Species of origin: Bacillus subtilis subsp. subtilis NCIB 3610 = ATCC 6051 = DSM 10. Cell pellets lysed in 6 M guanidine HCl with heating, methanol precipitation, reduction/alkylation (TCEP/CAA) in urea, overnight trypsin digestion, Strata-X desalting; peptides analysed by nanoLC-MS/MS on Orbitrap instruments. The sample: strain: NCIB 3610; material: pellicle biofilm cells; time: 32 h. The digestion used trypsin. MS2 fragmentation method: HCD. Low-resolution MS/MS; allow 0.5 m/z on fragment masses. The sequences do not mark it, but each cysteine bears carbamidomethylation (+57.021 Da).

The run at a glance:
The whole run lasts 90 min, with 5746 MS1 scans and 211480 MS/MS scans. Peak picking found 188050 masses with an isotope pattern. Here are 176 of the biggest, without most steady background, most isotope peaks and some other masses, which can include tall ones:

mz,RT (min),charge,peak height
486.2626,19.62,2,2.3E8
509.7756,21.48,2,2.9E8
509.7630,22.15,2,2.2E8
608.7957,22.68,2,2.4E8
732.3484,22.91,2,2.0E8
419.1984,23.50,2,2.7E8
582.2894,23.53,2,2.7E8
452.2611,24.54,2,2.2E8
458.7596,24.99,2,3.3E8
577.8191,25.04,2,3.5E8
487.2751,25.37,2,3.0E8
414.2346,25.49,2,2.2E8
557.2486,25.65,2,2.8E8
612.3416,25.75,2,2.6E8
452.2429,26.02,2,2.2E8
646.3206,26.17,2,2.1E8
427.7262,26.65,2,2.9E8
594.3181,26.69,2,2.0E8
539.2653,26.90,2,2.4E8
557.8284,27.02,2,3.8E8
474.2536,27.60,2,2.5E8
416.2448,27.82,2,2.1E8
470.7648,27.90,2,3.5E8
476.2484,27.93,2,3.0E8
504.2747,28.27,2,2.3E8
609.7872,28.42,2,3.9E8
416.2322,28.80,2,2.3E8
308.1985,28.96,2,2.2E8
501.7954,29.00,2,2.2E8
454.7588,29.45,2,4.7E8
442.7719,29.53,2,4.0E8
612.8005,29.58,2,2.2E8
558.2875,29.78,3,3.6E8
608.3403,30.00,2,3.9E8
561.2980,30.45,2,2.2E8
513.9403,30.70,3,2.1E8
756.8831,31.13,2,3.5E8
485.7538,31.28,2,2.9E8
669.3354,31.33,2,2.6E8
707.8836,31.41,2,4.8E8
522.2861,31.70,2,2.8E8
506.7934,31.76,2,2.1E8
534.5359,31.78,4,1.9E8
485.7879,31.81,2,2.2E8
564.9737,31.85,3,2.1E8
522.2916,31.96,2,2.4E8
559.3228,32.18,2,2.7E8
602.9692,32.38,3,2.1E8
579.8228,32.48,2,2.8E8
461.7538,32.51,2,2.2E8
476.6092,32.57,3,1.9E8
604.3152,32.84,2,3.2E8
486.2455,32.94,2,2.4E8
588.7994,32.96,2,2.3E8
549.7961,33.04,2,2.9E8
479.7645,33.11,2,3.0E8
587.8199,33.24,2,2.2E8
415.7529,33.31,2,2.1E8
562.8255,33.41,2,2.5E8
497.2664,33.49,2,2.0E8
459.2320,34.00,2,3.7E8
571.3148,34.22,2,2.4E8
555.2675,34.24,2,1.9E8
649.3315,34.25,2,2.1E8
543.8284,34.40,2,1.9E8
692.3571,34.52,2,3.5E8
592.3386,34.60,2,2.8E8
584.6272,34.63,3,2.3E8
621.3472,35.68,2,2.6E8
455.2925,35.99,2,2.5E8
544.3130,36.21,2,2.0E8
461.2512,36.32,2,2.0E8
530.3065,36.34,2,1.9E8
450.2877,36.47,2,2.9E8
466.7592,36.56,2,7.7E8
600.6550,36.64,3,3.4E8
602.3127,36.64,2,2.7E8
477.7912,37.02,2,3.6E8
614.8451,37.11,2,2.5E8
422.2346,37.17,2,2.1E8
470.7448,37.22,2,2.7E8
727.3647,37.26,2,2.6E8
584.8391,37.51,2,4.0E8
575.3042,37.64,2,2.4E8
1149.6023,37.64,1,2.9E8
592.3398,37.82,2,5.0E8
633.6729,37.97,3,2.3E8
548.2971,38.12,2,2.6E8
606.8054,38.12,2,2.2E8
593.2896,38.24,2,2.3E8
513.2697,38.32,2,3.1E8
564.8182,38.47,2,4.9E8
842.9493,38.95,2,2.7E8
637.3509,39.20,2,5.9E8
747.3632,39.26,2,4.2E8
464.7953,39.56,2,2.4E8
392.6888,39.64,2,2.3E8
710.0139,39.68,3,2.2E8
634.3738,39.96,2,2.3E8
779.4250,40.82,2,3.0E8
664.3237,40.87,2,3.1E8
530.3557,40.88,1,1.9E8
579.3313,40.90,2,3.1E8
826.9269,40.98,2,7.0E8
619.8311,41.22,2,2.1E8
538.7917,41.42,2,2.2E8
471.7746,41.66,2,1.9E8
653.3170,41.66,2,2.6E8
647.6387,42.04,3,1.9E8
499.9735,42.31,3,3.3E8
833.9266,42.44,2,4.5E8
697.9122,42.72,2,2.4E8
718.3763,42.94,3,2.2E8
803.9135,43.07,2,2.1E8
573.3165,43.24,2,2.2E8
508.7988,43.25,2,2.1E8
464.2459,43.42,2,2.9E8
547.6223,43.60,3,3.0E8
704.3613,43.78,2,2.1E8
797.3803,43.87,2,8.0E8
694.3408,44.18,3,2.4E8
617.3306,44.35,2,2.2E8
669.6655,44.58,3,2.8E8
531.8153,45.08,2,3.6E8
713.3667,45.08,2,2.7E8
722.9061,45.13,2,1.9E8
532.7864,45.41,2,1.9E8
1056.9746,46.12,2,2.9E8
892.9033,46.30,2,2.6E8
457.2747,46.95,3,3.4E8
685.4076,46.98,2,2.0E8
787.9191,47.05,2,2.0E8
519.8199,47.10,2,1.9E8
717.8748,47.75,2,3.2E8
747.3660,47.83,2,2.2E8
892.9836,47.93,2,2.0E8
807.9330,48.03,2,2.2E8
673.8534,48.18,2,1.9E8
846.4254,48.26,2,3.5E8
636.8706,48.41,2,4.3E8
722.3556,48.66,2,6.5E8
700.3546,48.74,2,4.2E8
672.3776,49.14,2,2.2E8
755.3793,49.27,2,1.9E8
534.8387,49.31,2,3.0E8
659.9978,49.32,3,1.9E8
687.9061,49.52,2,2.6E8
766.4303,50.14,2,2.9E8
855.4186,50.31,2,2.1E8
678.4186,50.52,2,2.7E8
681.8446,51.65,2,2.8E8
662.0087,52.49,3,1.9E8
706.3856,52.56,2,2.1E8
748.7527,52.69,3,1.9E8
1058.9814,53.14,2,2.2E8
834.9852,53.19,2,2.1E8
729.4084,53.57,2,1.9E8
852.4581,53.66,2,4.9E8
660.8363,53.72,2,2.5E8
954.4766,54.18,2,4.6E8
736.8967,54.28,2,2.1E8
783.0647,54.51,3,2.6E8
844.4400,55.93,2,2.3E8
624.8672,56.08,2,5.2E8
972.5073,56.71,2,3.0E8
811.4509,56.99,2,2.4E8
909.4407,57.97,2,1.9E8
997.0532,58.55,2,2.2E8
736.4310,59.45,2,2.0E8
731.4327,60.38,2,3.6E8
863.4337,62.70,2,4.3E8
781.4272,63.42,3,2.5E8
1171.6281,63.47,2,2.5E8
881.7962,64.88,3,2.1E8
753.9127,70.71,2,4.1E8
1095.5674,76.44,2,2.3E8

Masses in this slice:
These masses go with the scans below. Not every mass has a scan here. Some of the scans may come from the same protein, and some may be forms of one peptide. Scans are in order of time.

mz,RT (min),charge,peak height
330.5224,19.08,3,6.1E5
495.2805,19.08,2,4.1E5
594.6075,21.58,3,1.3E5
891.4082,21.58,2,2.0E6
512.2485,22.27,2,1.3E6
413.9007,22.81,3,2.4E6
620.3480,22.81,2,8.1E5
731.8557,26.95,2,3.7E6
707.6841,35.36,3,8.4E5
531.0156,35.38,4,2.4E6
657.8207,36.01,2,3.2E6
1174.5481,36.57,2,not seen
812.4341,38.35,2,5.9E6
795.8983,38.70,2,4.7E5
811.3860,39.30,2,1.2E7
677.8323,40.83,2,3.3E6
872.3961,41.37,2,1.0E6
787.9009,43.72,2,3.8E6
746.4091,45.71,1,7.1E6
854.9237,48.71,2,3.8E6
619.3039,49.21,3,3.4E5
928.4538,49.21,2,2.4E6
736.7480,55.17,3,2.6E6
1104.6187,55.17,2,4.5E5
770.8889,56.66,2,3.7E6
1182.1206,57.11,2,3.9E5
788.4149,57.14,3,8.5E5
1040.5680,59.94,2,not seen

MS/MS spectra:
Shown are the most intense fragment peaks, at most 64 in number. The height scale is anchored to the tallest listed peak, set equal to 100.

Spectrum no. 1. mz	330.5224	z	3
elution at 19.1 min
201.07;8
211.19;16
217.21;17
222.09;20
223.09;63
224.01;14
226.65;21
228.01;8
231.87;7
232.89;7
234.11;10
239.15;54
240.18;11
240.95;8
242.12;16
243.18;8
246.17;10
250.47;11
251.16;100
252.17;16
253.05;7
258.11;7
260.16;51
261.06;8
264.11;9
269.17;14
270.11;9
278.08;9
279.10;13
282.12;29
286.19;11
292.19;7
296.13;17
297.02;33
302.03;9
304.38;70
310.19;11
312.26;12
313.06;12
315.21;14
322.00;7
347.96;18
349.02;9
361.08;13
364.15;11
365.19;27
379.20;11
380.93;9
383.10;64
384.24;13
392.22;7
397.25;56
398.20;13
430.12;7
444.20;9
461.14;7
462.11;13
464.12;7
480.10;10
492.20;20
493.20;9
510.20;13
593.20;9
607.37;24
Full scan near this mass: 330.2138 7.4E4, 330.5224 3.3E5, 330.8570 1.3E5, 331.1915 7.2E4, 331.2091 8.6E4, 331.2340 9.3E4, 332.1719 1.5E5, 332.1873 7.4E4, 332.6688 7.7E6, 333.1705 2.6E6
Fragment annotation: 260.16 y2+; 397.25 y3+; 607.37 y5+; 304.38 y5++; 347.96 y6++; 251.16 y7+++; 239.15 b2+; 296.13 b3+; 383.10 b4+; 593.20 b6+; 242.12 y2-H2O+; 379.20 y3-H2O+; 278.08 b3-H2O+; 297.02 b6++ or y8+++; 384.24 b4+ iso1; 398.20 y3+ iso1
Leading candidate: THGSPIHLK
Confidence in the match: high
From: L-cystine-binding protein TcyJ (tcyJ, O34406)

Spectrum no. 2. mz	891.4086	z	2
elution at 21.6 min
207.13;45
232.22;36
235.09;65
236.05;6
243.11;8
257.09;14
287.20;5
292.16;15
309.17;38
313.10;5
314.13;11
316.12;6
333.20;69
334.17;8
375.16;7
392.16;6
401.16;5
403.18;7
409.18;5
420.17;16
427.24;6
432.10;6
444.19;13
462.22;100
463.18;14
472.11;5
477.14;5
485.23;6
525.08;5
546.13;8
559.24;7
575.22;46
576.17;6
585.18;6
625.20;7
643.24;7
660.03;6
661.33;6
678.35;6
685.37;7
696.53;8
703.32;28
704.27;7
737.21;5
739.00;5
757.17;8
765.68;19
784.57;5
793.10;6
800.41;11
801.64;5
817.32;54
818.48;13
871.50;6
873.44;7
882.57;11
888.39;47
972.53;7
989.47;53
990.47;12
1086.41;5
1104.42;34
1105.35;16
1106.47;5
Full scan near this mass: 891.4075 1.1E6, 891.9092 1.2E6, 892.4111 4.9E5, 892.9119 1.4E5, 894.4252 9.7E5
Fragment annotation: 232.22 y2+; 333.20 y3+; 462.22 y4+; 575.22 y5+; 703.32 y6+; 817.32 y7+; 888.39 y8+; 989.47 y9+; 1104.42 y10+; 235.09 b2+; 292.16 b3+; 420.17 b4+; 477.14 b5+; 678.35 b7+; 316.12 y3-NH3+; 444.19 y4-H2O+; 685.37 y6-H2O+; 800.41 y7-NH3+; 871.50 y8-NH3+; 972.53 y9-NH3+; 1086.41 y10-H2O+; 403.18 b4-NH3+; 546.13 b6-H2O+; 661.33 b7-NH3+; 207.13 a2+; 392.16 a4+; 882.57 prec-H2O++; 463.18 y4+ iso1; 576.17 y5+ iso1; 704.27 y6+ iso1; 818.48 y7+ iso1; 990.47 y9+ iso1; 1105.35 y10+ iso1
Leading candidate: YAGQGSNDTANQIETGR
Confidence in the match: high
From: L-cystine-binding protein TcyJ (tcyJ, O34406)

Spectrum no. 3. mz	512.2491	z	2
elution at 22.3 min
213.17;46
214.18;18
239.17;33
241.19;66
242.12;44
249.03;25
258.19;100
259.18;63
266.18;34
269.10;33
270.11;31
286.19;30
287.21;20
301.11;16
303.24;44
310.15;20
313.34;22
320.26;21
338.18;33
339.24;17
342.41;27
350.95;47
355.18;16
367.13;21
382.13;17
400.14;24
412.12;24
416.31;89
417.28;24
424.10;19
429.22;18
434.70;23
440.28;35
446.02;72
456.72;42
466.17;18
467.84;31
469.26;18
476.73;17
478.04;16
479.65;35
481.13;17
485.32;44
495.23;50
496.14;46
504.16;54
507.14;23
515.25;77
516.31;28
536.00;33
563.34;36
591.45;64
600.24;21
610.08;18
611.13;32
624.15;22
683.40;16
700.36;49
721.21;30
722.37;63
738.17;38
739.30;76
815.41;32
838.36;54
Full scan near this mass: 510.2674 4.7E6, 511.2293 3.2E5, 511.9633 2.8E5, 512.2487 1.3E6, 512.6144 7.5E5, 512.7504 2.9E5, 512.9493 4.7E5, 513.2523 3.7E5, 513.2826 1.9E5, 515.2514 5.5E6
Fragment annotation: 310.15 y2+; 495.23 y4+; 610.08 y5+; 738.17 y6+; 286.19 b2+; 258.19 a2+
Leading candidate: WVQDNAYK
Confidence in the match: fairly high
From: Putative carboxypeptidase YodJ (yodJ, O34866)

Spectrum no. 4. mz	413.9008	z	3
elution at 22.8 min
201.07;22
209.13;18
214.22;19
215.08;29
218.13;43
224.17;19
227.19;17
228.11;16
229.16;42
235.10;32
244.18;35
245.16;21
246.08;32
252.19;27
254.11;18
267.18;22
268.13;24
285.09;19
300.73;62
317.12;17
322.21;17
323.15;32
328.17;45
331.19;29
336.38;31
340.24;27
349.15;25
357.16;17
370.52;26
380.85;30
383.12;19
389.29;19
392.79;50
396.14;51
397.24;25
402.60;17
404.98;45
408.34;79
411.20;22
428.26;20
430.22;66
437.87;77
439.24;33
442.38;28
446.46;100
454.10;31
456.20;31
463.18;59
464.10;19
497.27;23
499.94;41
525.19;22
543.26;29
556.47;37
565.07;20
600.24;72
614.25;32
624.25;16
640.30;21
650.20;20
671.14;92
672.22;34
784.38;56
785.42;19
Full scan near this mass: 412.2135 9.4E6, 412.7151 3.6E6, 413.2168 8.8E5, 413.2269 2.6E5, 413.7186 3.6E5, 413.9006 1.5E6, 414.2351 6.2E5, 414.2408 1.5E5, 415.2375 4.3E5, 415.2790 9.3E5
Fragment annotation: 218.13 y2+; 349.15 y3+; 463.18 y4+; 600.24 y5+; 300.73 y5++; 671.14 y6+; 336.38 y6++; 784.38 y7+; 392.79 y7++; 442.38 y8++; 499.94 y9++; 556.47 y10++; 357.16 b3+; 456.20 b4+; 285.09 b5++; 640.30 b6+; 389.29 b7++; 446.46 b8++; 224.17 b2-H2O+; 428.26 a4+; 201.07 y2-NH3+ or y5+++; 464.10 y4+ iso1; 672.22 y6+ iso1; 785.42 y7+ iso1
Leading candidate: KIDVIAHNMAK
Confidence in the match: high
From: L-cystine-binding protein TcyJ (tcyJ, O34406)

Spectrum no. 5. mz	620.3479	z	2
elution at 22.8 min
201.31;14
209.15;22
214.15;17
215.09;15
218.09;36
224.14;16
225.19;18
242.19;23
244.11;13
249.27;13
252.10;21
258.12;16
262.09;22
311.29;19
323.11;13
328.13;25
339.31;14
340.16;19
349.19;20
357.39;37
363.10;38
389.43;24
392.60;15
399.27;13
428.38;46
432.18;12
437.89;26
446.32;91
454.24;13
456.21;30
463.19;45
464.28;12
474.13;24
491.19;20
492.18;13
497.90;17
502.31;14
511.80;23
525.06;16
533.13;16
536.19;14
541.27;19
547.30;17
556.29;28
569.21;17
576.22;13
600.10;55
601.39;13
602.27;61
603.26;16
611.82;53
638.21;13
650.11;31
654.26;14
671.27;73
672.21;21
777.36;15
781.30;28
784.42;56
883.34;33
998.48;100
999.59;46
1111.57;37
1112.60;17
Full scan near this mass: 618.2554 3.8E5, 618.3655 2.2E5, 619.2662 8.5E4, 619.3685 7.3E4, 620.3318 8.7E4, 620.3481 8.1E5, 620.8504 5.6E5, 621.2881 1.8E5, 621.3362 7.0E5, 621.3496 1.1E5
The same neutral mass as scan 4, at another charge and at about the same time. The peaks in common include that scan's b8++, y2+, y3+, y4+, y5+, y6+, y7+ and y10++.
Fragment annotation: 218.09 y2+; 349.19 y3+; 463.19 y4+; 600.10 y5+; 671.27 y6+; 784.42 y7+; 883.34 y8+; 998.48 y9+; 1111.57 y10+; 556.29 y10++; 242.19 b2+; 456.21 b4+; 569.21 b5+; 777.36 b7+; 446.32 b8++; 654.26 y6-NH3+; 224.14 b2-H2O+; 225.19 b2-NH3+; 340.16 b3-NH3+; 214.15 a2+; 547.30 b10++ or y10-H2O++; 464.28 y4+ iso1; 672.21 y6+ iso1; 999.59 y9+ iso1; 1112.60 y10+ iso1
Leading candidate: KIDVIAHNMAK
Confidence in the match: high
From: L-cystine-binding protein TcyJ (tcyJ, O34406)

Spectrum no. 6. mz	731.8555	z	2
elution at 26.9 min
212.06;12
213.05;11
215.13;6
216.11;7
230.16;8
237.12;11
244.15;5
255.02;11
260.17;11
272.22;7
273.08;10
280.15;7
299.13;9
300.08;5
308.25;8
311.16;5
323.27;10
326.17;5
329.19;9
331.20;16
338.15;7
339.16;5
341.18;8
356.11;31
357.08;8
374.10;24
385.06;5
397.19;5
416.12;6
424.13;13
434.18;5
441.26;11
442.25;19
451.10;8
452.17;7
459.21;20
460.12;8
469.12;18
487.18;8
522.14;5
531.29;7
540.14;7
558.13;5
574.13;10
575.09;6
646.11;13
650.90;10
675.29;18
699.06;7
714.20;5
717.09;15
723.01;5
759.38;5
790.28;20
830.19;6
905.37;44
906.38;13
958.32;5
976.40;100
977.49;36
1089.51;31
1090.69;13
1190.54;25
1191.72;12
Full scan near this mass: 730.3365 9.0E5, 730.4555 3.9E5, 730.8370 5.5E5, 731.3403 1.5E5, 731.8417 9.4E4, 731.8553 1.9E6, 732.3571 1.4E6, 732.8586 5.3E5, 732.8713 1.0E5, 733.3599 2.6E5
Fragment annotation: 260.17 y2+; 331.20 y3+; 459.21 y4+; 574.13 y5+; 675.29 y6+; 790.28 y7+; 905.37 y8+; 976.40 y9+; 1089.51 y10+; 1190.54 y11+; 273.08 b3+; 374.10 b4+; 487.18 b5+; 558.13 b6+; 441.26 y4-H2O+; 442.25 y4-NH3+; 958.32 y9-H2O+; 650.90 y12-H2O++; 255.02 b3-H2O+; 356.11 b4-H2O+; 469.12 b5-H2O+; 540.14 b6-H2O+; 723.01 prec-H2O++; 460.12 y4+ iso1; 906.38 y8+ iso1; 977.49 y9+ iso1; 1090.69 y10+ iso1; 1191.72 y11+ iso1
Leading candidate: GSQTLADDTDQAIK
Confidence in the match: high
From: L-cystine-binding protein TcyJ (tcyJ, O34406)

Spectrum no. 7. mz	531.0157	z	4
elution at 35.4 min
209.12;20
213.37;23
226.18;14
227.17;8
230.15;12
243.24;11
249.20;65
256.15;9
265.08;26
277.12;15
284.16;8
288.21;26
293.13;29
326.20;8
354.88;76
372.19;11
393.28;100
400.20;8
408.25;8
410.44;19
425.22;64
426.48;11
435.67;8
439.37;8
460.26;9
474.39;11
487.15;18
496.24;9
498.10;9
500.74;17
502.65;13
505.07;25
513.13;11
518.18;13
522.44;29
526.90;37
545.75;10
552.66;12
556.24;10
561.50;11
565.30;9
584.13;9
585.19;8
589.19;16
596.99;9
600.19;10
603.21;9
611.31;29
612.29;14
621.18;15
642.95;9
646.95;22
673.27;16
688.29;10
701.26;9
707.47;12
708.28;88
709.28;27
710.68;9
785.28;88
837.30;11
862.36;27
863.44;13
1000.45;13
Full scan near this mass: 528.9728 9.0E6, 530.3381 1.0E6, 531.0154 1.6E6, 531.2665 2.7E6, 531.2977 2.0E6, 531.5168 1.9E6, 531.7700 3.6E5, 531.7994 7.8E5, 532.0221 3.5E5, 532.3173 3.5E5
Fragment annotation: 288.21 y2+; 425.22 y3+; 611.31 y4+; 708.28 y5+; 354.88 y5++; 837.30 y6+; 1000.45 y7+; 500.74 y7++; 565.30 y8++; 646.95 y9++; 372.19 b3+; 487.15 b4+; 600.19 b5+; 701.26 b6+; 561.50 b9++; 642.95 b10++; 707.47 b11++; 408.25 y3-NH3+; 673.27 a6+; 612.29 y4+ iso1; 709.28 y5+ iso1
Leading candidate: NKEDITKYEYEPWHLR
Confidence in the match: high
From: Putative carboxypeptidase YodJ (yodJ, O34866)

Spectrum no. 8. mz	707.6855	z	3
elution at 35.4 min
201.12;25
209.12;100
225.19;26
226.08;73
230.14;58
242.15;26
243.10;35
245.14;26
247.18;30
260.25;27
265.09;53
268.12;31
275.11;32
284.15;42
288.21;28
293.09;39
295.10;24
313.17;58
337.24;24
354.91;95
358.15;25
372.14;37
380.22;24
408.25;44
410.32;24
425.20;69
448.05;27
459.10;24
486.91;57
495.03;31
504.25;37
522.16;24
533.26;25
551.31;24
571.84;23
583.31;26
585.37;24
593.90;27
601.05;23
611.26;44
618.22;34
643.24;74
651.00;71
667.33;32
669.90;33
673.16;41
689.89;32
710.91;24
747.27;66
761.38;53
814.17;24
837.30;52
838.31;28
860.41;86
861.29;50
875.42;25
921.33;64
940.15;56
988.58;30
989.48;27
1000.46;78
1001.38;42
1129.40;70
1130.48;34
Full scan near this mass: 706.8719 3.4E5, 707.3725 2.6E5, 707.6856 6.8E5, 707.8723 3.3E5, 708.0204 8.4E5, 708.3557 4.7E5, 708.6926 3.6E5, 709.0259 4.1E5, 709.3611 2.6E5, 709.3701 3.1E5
Same neutral mass as scan 7, in a different charge state and at about the same time. Shared peaks include scan 7's b3+, b10++, y2+, y3+, y4+, y6+ and y7+.
Fragment annotation: 288.21 y2+; 425.20 y3+; 611.26 y4+; 837.30 y6+; 1000.46 y7+; 1129.40 y8+; 710.91 y10++; 761.38 y11++; 875.42 y13++; 940.15 y14++; 669.90 y15+++; 243.10 b2+; 372.14 b3+; 643.24 b10++; 459.10 a4+; 838.31 y6+ iso1; 1001.38 y7+ iso1; 1130.48 y8+ iso1
Leading candidate: NKEDITKYEYEPWHLR
Confidence in the match: high
From: Putative carboxypeptidase YodJ (yodJ, O34866)

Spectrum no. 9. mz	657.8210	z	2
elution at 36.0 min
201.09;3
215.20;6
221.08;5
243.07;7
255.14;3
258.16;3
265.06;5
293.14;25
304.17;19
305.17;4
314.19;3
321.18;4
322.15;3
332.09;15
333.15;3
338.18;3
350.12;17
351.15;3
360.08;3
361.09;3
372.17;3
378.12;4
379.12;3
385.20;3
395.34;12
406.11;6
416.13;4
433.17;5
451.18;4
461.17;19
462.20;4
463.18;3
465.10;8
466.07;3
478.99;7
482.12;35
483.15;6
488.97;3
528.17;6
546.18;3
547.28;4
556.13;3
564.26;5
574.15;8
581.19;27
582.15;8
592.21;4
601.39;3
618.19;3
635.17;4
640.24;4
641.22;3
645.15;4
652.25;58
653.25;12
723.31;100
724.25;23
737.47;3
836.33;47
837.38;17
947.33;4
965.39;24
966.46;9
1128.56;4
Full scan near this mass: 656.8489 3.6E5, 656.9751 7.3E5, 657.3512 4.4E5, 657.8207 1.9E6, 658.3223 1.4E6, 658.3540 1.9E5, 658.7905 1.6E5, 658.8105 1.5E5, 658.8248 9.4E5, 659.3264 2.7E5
Fragment annotation: 338.18 y2+; 482.12 y4+; 581.19 y5+; 652.25 y6+; 723.31 y7+; 836.33 y8+; 965.39 y9+; 1128.56 y10+; 350.12 b3+; 478.99 b4+; 592.21 b5+; 378.12 y3-NH3+; 465.10 y4-NH3+; 947.33 y9-H2O+; 332.09 b3-H2O+; 461.17 b4-H2O+; 574.15 b5-H2O+; 645.15 b6-H2O+; 451.18 a4+; 351.15 b3+ iso1; 462.20 b4-H2O+ iso1; 466.07 y4-NH3+ iso1; 582.15 y5+ iso1; 653.25 y6+ iso1; 724.25 y7+ iso1; 837.38 y8+ iso1; 966.46 y9+ iso1
Leading candidate: EGYELAAVSGYR
Confidence in the match: high
From: Putative carboxypeptidase YodJ (yodJ, O34866)

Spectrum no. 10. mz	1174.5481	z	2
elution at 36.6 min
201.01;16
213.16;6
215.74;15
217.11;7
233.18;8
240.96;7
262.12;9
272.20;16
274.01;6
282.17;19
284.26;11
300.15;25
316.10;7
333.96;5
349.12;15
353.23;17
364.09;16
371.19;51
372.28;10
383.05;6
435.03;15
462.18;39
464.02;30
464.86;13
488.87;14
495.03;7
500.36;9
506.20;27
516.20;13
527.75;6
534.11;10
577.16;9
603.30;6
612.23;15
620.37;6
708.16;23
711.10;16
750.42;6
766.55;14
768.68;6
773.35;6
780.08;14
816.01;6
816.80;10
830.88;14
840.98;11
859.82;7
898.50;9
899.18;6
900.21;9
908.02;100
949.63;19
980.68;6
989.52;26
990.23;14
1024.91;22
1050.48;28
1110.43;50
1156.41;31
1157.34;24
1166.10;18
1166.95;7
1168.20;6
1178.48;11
Fragment annotation: 262.12 y2+; 349.12 y3+; 462.18 y4+; 577.16 y5+; 708.16 y6+; 1050.48 y10+; 1178.48 y11+; 766.55 y14++; 830.88 y15++; 859.82 y16++; 908.02 y17++; 989.52 y18++; 1024.91 y19++; 1110.43 y21++; 201.01 b2+; 300.15 b3+; 371.19 b4+; 534.11 b5+; 282.17 b3-H2O+; 353.23 b4-H2O+; 516.20 b5-H2O+; 272.20 a3+; 506.20 a5+; 603.30 a6+; 372.28 b4+ iso1
Leading candidate: EAVAYPGESEHQTGLAMDISSR
Confidence in the match: high
From: Putative carboxypeptidase YodJ (yodJ, O34866)

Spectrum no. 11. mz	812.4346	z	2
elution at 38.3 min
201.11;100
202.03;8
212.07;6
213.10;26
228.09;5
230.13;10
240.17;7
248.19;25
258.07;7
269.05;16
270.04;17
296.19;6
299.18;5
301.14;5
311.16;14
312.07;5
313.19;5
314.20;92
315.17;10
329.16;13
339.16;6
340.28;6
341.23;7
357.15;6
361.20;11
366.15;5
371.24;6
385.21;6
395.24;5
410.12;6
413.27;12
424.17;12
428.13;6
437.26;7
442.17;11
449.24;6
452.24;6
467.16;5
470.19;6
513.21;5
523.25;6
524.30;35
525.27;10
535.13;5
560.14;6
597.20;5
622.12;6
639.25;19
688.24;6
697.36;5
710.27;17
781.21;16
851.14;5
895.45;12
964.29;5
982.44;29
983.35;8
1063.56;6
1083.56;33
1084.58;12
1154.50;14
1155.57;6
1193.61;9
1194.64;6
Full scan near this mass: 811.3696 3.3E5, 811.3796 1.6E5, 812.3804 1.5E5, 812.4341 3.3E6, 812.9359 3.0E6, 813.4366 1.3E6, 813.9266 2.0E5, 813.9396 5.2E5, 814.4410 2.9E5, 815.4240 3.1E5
Fragment annotation: 248.19 y2+; 361.20 y3+; 524.30 y4+; 639.25 y5+; 710.27 y6+; 895.45 y8+; 982.44 y9+; 1083.56 y10+; 1154.50 y11+; 201.11 b2+; 314.20 b3+; 413.27 b4+; 470.19 b5+; 230.13 y2-H2O+; 1193.61 y12-H2O+; 296.19 b3-H2O+; 395.24 b4-H2O+; 452.24 b5-H2O+; 523.25 b6-H2O+; 385.21 a4+; 525.27 y4+ iso1; 983.35 y9+ iso1; 1084.58 y10+ iso1; 1155.57 y11+ iso1
Leading candidate: TVIVGATSNAADYITK
Confidence in the match: high
From: L-cystine-binding protein TcyJ (tcyJ, O34406)

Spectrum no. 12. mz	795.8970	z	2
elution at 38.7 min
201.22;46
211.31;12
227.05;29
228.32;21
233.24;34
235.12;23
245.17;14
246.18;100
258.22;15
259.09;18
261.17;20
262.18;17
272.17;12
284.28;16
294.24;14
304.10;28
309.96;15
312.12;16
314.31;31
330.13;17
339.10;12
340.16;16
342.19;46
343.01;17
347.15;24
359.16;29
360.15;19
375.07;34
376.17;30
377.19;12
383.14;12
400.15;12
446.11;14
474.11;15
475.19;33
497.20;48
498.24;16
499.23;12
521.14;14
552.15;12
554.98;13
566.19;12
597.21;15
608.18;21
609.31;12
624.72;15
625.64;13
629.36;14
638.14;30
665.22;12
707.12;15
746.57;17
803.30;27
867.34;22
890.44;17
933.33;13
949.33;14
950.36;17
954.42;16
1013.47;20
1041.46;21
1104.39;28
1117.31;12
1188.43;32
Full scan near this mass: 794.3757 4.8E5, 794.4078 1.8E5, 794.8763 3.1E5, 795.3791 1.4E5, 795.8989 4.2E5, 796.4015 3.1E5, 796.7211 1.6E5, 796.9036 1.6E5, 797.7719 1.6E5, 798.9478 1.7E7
Fragment annotation: 246.18 y2+; 347.15 y3+; 867.34 y7+; 954.42 y8+; 746.57 y12++; 474.11 b4+; 330.13 y3-NH3+; 342.19 b3-H2O+; 803.30 b7-H2O+; 950.36 b8-H2O+; 446.11 a4+
Leading candidate: VPYNYSPM(ox)YITVK
Confidence in the match: high
From: L-cystine-binding protein TcyJ (tcyJ, O34406)

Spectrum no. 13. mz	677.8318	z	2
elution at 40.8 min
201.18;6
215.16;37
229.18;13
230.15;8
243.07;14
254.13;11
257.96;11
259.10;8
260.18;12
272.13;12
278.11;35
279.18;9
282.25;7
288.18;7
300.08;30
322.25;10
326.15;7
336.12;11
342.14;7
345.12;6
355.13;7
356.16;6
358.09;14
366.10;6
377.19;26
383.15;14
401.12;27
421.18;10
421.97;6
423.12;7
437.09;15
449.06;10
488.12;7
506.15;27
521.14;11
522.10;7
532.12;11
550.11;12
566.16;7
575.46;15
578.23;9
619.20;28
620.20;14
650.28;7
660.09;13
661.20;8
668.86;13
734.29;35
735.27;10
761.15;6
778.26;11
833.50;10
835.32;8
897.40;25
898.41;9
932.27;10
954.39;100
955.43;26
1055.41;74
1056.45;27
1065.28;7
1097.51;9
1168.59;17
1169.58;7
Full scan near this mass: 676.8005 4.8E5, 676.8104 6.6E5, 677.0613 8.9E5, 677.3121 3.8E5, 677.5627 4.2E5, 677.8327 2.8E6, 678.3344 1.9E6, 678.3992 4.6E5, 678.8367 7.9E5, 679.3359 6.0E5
Fragment annotation: 278.11 y2+; 377.19 y3+; 506.15 y4+; 619.20 y5+; 734.29 y6+; 897.40 y7+; 449.06 y7++; 954.39 y8+; 1055.41 y9+; 1168.59 y10+; 300.08 b3+; 401.12 b4+; 488.12 y4-H2O+; 383.15 b4-H2O+; 272.13 a3+; 668.86 prec-H2O++; 620.20 y5+ iso1; 735.27 y6+ iso1; 898.41 y7+ iso1; 955.43 y8+ iso1; 1056.45 y9+ iso1; 1169.58 y10+ iso1
Leading candidate: GELTGYDIEVMK
Confidence in the match: high
From: L-cystine-binding protein TcyJ (tcyJ, O34406)

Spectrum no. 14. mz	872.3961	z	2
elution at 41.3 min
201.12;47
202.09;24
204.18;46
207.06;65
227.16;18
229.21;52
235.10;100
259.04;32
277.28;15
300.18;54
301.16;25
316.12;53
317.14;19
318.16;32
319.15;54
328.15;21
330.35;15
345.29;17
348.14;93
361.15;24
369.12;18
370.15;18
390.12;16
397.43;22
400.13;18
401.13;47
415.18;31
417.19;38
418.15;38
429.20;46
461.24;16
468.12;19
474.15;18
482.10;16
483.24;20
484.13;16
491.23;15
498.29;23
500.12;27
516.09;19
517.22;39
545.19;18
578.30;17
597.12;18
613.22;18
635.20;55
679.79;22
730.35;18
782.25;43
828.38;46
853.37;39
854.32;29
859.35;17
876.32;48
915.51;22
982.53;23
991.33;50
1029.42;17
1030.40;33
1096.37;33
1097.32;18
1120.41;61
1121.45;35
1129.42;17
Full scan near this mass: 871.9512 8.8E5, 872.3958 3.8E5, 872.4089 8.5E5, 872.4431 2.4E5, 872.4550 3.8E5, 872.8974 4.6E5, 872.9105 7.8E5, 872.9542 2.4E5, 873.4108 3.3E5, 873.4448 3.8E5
Fragment annotation: 204.18 y2+; 319.15 y3+; 390.12 y4+; 491.23 y5+; 578.30 y6+; 635.20 y7+; 782.25 y8+; 853.37 y9+; 982.53 y10+; 1096.37 y11+; 259.04 b3+; 474.15 y5-NH3+; 517.22 b5-H2O+; 1097.32 y11+ iso1
Leading candidate: SNGFELNEAFGSTADGK
Confidence in the match: high
From: Putative carboxypeptidase YodJ (yodJ, O34866)

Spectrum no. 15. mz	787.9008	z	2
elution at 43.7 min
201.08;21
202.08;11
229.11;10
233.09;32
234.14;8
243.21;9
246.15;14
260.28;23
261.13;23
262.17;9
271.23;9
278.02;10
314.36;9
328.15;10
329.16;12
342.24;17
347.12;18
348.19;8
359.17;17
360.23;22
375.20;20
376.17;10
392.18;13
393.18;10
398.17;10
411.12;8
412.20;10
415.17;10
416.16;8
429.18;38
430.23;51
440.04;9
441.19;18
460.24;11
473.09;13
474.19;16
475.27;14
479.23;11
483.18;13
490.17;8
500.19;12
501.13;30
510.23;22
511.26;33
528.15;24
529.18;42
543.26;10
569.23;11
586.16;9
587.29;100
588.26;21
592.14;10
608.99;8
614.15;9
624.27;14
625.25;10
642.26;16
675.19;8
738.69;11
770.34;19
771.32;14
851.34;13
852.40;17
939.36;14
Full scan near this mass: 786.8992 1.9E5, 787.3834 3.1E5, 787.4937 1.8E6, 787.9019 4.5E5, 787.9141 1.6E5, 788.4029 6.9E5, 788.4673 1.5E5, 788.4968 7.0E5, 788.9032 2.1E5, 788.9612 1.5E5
Relative to scan 12, this peptide measures about 15.99 Da lighter. The peaks in common include scan 12's b4+, y2+ and y3+. Shifted by that mass: that scan's y7+ to 851.34.
Fragment annotation: 246.15 y2+; 347.12 y3+; 460.24 y4+; 851.34 y7+; 360.23 b3+; 474.19 b4+; 329.16 y3-H2O+; 342.24 b3-H2O+
Leading candidate: VPYNYSPMYITVK
Confidence in the match: fairly high
From: L-cystine-binding protein TcyJ (tcyJ, O34406)

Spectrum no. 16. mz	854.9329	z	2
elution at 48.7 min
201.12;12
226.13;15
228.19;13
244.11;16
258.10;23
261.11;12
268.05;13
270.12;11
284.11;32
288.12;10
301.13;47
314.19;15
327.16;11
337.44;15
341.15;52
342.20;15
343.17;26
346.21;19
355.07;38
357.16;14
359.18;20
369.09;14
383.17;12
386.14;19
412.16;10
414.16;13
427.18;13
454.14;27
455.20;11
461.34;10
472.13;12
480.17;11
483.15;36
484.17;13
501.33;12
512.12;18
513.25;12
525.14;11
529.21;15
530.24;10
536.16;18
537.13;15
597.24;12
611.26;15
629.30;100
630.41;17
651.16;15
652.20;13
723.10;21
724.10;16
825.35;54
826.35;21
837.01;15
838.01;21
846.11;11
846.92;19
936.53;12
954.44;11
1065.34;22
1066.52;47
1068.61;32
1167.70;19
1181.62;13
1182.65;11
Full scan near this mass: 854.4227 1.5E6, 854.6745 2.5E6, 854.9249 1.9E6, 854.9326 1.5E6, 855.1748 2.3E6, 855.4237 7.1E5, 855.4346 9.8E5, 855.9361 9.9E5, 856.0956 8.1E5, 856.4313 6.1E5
Fragment annotation: 261.11 y2+; 536.16 y4+; 651.16 y5+; 1065.34 y9+; 258.10 b3+; 359.18 b4+; 472.13 b5+; 244.11 y2-NH3+; 341.15 b4-H2O+; 454.14 b5-H2O+; 525.14 b6-H2O+; 846.11 prec-H2O++; 455.20 b5-H2O+ iso1
Leading candidate: ADATIATPFAVDFQNK
Confidence in the match: fairly high
From: L-cystine-binding protein TcyJ (tcyJ, O34406)

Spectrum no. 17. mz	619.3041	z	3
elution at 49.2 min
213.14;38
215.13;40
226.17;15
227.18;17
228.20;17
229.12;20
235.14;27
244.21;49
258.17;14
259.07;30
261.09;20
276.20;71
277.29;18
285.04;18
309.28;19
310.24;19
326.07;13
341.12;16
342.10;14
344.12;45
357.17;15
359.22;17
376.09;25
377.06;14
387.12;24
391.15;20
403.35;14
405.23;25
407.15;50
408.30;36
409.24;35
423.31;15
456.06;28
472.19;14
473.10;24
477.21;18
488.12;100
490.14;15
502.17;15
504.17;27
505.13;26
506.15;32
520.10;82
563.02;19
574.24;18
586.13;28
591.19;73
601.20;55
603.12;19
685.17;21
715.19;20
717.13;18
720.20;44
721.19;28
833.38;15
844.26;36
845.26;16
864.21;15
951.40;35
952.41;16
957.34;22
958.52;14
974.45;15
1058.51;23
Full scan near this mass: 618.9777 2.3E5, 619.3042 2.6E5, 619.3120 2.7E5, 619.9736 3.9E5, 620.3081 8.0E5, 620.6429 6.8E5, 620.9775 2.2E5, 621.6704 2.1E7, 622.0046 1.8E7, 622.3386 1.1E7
Fragment annotation: 276.20 y2+; 423.31 y3+; 586.13 y4+; 715.19 y5+; 844.26 y6+; 957.34 y7+; 1058.51 y8+; 213.14 b2+; 341.12 b3+; 456.06 b4+; 685.17 b6+; 845.26 y6+ iso1; 958.52 y7+ iso1
Leading candidate: VIQDNDLTLEEYFEK
Confidence in the match: high
From: Putative carboxypeptidase YodJ (yodJ, O34866)

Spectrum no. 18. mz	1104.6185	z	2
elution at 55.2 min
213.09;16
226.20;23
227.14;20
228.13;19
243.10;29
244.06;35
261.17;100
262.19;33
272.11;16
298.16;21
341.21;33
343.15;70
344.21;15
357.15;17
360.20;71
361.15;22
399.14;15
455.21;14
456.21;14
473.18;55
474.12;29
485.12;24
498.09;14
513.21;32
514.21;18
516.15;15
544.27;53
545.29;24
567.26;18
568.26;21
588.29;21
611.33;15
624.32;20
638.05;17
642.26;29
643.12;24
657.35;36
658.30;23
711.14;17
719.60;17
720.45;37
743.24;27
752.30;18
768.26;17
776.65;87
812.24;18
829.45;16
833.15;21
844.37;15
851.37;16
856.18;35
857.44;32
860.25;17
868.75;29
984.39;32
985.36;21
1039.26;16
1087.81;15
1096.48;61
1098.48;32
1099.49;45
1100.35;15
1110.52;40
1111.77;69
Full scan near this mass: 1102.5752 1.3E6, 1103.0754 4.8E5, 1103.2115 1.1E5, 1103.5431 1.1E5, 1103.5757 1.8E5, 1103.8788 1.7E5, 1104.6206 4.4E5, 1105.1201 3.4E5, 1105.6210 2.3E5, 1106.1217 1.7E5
Fragment annotation: 261.17 y2+; 360.20 y3+; 473.18 y4+; 544.27 y5+; 657.35 y6+; 1110.52 y10+; 228.13 b2+; 343.15 b3+; 513.21 b5+; 642.26 b6+; 743.24 b7+; 984.39 b9+; 1098.48 b10+; 243.10 y2-H2O+; 244.06 y2-NH3+; 455.21 y4-H2O+; 624.32 b6-H2O+; 1096.48 prec-NH3++; 361.15 y3+ iso1; 545.29 y5+ iso1; 985.36 b9+ iso1
Leading candidate: KVDGLETIQNPENILALVNK
Confidence in the match: high
From: Putative carboxypeptidase YodJ (yodJ, O34866)

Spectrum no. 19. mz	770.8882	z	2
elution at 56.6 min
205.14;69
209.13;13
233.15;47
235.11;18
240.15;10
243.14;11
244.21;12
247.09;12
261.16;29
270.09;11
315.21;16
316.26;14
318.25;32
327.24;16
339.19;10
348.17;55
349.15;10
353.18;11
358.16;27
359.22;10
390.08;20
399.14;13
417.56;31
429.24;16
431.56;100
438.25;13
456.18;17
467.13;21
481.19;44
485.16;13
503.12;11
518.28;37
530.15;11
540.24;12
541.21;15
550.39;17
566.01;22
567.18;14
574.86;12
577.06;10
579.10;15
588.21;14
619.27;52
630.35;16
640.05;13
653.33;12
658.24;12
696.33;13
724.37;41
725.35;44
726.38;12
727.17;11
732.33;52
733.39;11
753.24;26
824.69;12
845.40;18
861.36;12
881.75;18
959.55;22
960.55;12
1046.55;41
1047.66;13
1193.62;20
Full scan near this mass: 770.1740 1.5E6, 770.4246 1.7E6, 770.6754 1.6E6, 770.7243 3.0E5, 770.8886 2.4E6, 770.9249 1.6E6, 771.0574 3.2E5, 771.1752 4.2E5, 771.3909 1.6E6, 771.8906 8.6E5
Fragment annotation: 261.16 y2+; 318.25 y3+; 518.28 y5+; 619.27 y6+; 732.33 y7+; 845.40 y8+; 959.55 y9+; 1046.55 y10+; 1193.62 y11+; 233.15 b2+; 348.17 b3+; 696.33 b6+; 243.14 y2-H2O+; 244.21 y2-NH3+; 205.14 a2+; 467.13 a4+; 733.39 y7+ iso1; 960.55 y9+ iso1; 1047.66 y10+ iso1
Leading candidate: TMDFSNLLTSLGNK
Confidence in the match: high
From: L-cystine-binding protein TcyJ (tcyJ, O34406)

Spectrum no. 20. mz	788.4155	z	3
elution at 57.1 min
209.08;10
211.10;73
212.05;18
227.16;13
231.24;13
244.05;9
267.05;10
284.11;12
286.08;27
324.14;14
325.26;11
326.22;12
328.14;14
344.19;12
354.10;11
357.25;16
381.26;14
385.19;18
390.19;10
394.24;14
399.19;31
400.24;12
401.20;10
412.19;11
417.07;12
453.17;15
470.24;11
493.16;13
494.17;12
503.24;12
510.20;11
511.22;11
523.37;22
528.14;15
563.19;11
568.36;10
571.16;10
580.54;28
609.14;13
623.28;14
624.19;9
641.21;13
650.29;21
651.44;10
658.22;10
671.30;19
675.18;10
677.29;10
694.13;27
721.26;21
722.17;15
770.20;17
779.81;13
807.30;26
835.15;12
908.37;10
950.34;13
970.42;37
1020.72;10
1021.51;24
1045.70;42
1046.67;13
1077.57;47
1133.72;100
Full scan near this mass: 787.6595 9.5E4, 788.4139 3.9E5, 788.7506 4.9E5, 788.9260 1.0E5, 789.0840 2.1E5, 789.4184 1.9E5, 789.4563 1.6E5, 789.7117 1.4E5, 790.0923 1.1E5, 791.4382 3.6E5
Fragment annotation: 390.19 y3+; 503.24 y4+; 650.29 y5+; 721.26 y6+; 1045.70 y9+; 523.37 y9++; 328.14 b3+; 528.14 b5+; 641.21 b6+; 399.19 b8++; 412.19 b4-NH3+; 510.20 b5-H2O+; 623.28 b6-H2O+; 651.44 y5+ iso1; 1046.67 y9+ iso1
Leading candidate: QAQTVIVGTGTDFPNIAFLNEK
Confidence in the match: fairly high
From: L-cystine-binding protein TcyJ (tcyJ, O34406)

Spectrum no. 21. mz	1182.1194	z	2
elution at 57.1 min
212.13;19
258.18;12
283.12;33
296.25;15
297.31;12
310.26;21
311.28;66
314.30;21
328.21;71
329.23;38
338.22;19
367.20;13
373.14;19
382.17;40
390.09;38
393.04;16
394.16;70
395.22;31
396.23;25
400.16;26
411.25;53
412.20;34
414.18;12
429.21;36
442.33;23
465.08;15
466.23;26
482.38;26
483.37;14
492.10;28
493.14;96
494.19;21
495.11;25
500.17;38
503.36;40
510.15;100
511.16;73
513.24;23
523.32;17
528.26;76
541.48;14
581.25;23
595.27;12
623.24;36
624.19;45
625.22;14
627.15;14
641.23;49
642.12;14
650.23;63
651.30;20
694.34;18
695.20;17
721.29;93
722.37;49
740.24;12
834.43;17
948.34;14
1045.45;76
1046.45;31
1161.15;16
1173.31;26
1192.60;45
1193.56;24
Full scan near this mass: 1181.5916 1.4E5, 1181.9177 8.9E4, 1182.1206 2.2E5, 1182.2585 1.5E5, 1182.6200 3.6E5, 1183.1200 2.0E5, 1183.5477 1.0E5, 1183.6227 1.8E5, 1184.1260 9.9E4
The same neutral mass as scan 20, in a different charge state and at about the same time. Recurring here: scan 20's b3+, b5+, b6+, y3+, y4+, y5+, y6+ and y9+.
Fragment annotation: 390.09 y3+; 503.36 y4+; 650.23 y5+; 721.29 y6+; 834.43 y7+; 948.34 y8+; 1045.45 y9+; 1192.60 y10+; 328.21 b3+; 429.21 b4+; 528.26 b5+; 641.23 b6+; 740.24 b7+; 373.14 y3-NH3+; 310.26 b3-H2O+; 411.25 b4-H2O+; 510.15 b5-H2O+; 623.24 b6-H2O+; 624.19 b6-NH3+; 1173.31 prec-H2O++; 625.22 b6-NH3+ iso1; 642.12 b6+ iso1; 651.30 y5+ iso1; 722.37 y6+ iso1; 1046.45 y9+ iso1; 1193.56 y10+ iso1
Leading candidate: QAQTVIVGTGTDFPNIAFLNEK
Confidence in the match: high
From: L-cystine-binding protein TcyJ (tcyJ, O34406)

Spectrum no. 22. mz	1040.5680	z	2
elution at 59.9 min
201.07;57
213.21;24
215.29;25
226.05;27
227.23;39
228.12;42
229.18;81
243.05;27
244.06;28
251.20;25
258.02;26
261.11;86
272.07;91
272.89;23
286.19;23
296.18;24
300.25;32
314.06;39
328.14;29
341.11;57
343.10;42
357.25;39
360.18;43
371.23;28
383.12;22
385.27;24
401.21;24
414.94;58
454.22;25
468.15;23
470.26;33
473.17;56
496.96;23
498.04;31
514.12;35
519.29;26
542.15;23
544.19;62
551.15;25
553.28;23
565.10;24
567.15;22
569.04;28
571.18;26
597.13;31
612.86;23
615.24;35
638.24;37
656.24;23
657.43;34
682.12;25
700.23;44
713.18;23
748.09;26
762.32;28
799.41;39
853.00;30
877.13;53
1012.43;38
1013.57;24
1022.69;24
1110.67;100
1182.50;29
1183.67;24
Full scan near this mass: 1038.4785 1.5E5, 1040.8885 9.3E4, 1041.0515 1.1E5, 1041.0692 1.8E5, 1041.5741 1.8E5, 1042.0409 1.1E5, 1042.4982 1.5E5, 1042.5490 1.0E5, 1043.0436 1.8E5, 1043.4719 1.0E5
Against scan 18, this peptide measures about 128.10 Da lighter. Shared peaks include scan 18's y2+, y3+, y4+, y5+, y6+ and y10+. Moved by the same mass: scan 18's b5+ to 385.27 (b4+ here), b6+ to 514.12 (b5+ here), b7+ to 615.24 (b6+ here).
Fragment annotation: 261.11 y2+; 360.18 y3+; 473.17 y4+; 544.19 y5+; 657.43 y6+; 1013.57 y9+; 1110.67 y10+; 612.86 y11++; 272.07 b3+; 385.27 b4+; 514.12 b5+; 615.24 b6+; 243.05 y2-H2O+; 244.06 a3+ or y2-NH3+
Leading candidate: VDGLETIQNPENILALVNK
Confidence in the match: high
From: Putative carboxypeptidase YodJ (yodJ, O34866)

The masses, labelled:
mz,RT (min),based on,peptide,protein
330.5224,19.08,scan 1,THGSPIHLK,tcyJ
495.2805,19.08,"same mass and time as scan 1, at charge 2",THGSPIHLK,tcyJ
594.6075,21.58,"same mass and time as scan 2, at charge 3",YAGQGSNDTANQIETGR,tcyJ
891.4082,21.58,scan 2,YAGQGSNDTANQIETGR,tcyJ
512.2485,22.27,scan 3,WVQDNAYK,yodJ
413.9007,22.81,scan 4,KIDVIAHNMAK,tcyJ
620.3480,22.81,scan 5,KIDVIAHNMAK,tcyJ
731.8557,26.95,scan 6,GSQTLADDTDQAIK,tcyJ
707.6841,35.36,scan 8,NKEDITKYEYEPWHLR,yodJ
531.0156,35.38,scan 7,NKEDITKYEYEPWHLR,yodJ
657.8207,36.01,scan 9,EGYELAAVSGYR,yodJ
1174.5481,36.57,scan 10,EAVAYPGESEHQTGLAMDISSR,yodJ
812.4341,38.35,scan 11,TVIVGATSNAADYITK,tcyJ
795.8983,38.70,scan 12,VPYNYSPM(ox)YITVK,tcyJ
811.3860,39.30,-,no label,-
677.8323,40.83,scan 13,GELTGYDIEVMK,tcyJ
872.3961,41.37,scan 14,SNGFELNEAFGSTADGK,yodJ
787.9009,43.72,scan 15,VPYNYSPMYITVK,tcyJ
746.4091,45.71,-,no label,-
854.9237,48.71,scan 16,ADATIATPFAVDFQNK,tcyJ
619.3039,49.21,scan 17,VIQDNDLTLEEYFEK,yodJ
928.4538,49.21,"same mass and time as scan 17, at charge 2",VIQDNDLTLEEYFEK,yodJ
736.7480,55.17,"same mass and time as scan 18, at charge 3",KVDGLETIQNPENILALVNK,yodJ
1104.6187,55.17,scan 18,KVDGLETIQNPENILALVNK,yodJ
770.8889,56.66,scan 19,TMDFSNLLTSLGNK,tcyJ
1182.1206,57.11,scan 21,QAQTVIVGTGTDFPNIAFLNEK,tcyJ
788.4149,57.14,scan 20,QAQTVIVGTGTDFPNIAFLNEK,tcyJ
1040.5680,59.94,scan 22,VDGLETIQNPENILALVNK,yodJ

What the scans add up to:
- Scans 1, 2, 4, 5, 6, 11, 12, 13, 15, 16, 19, 20 and 21: 10 peptides of L-cystine-binding protein TcyJ (tcyJ, O34406). These scans cover residues 31-64, 79-103, 116-128, 144-159, 163-204 and 229-242 of its 269 residues.
- Scans 3, 7, 8, 9, 10, 14, 17, 18 and 22: 8 peptides of Putative carboxypeptidase YodJ (yodJ, O34866). These scans cover residues 73-92, 141-152, 175-221, 231-246 and 255-269 of its 273 residues.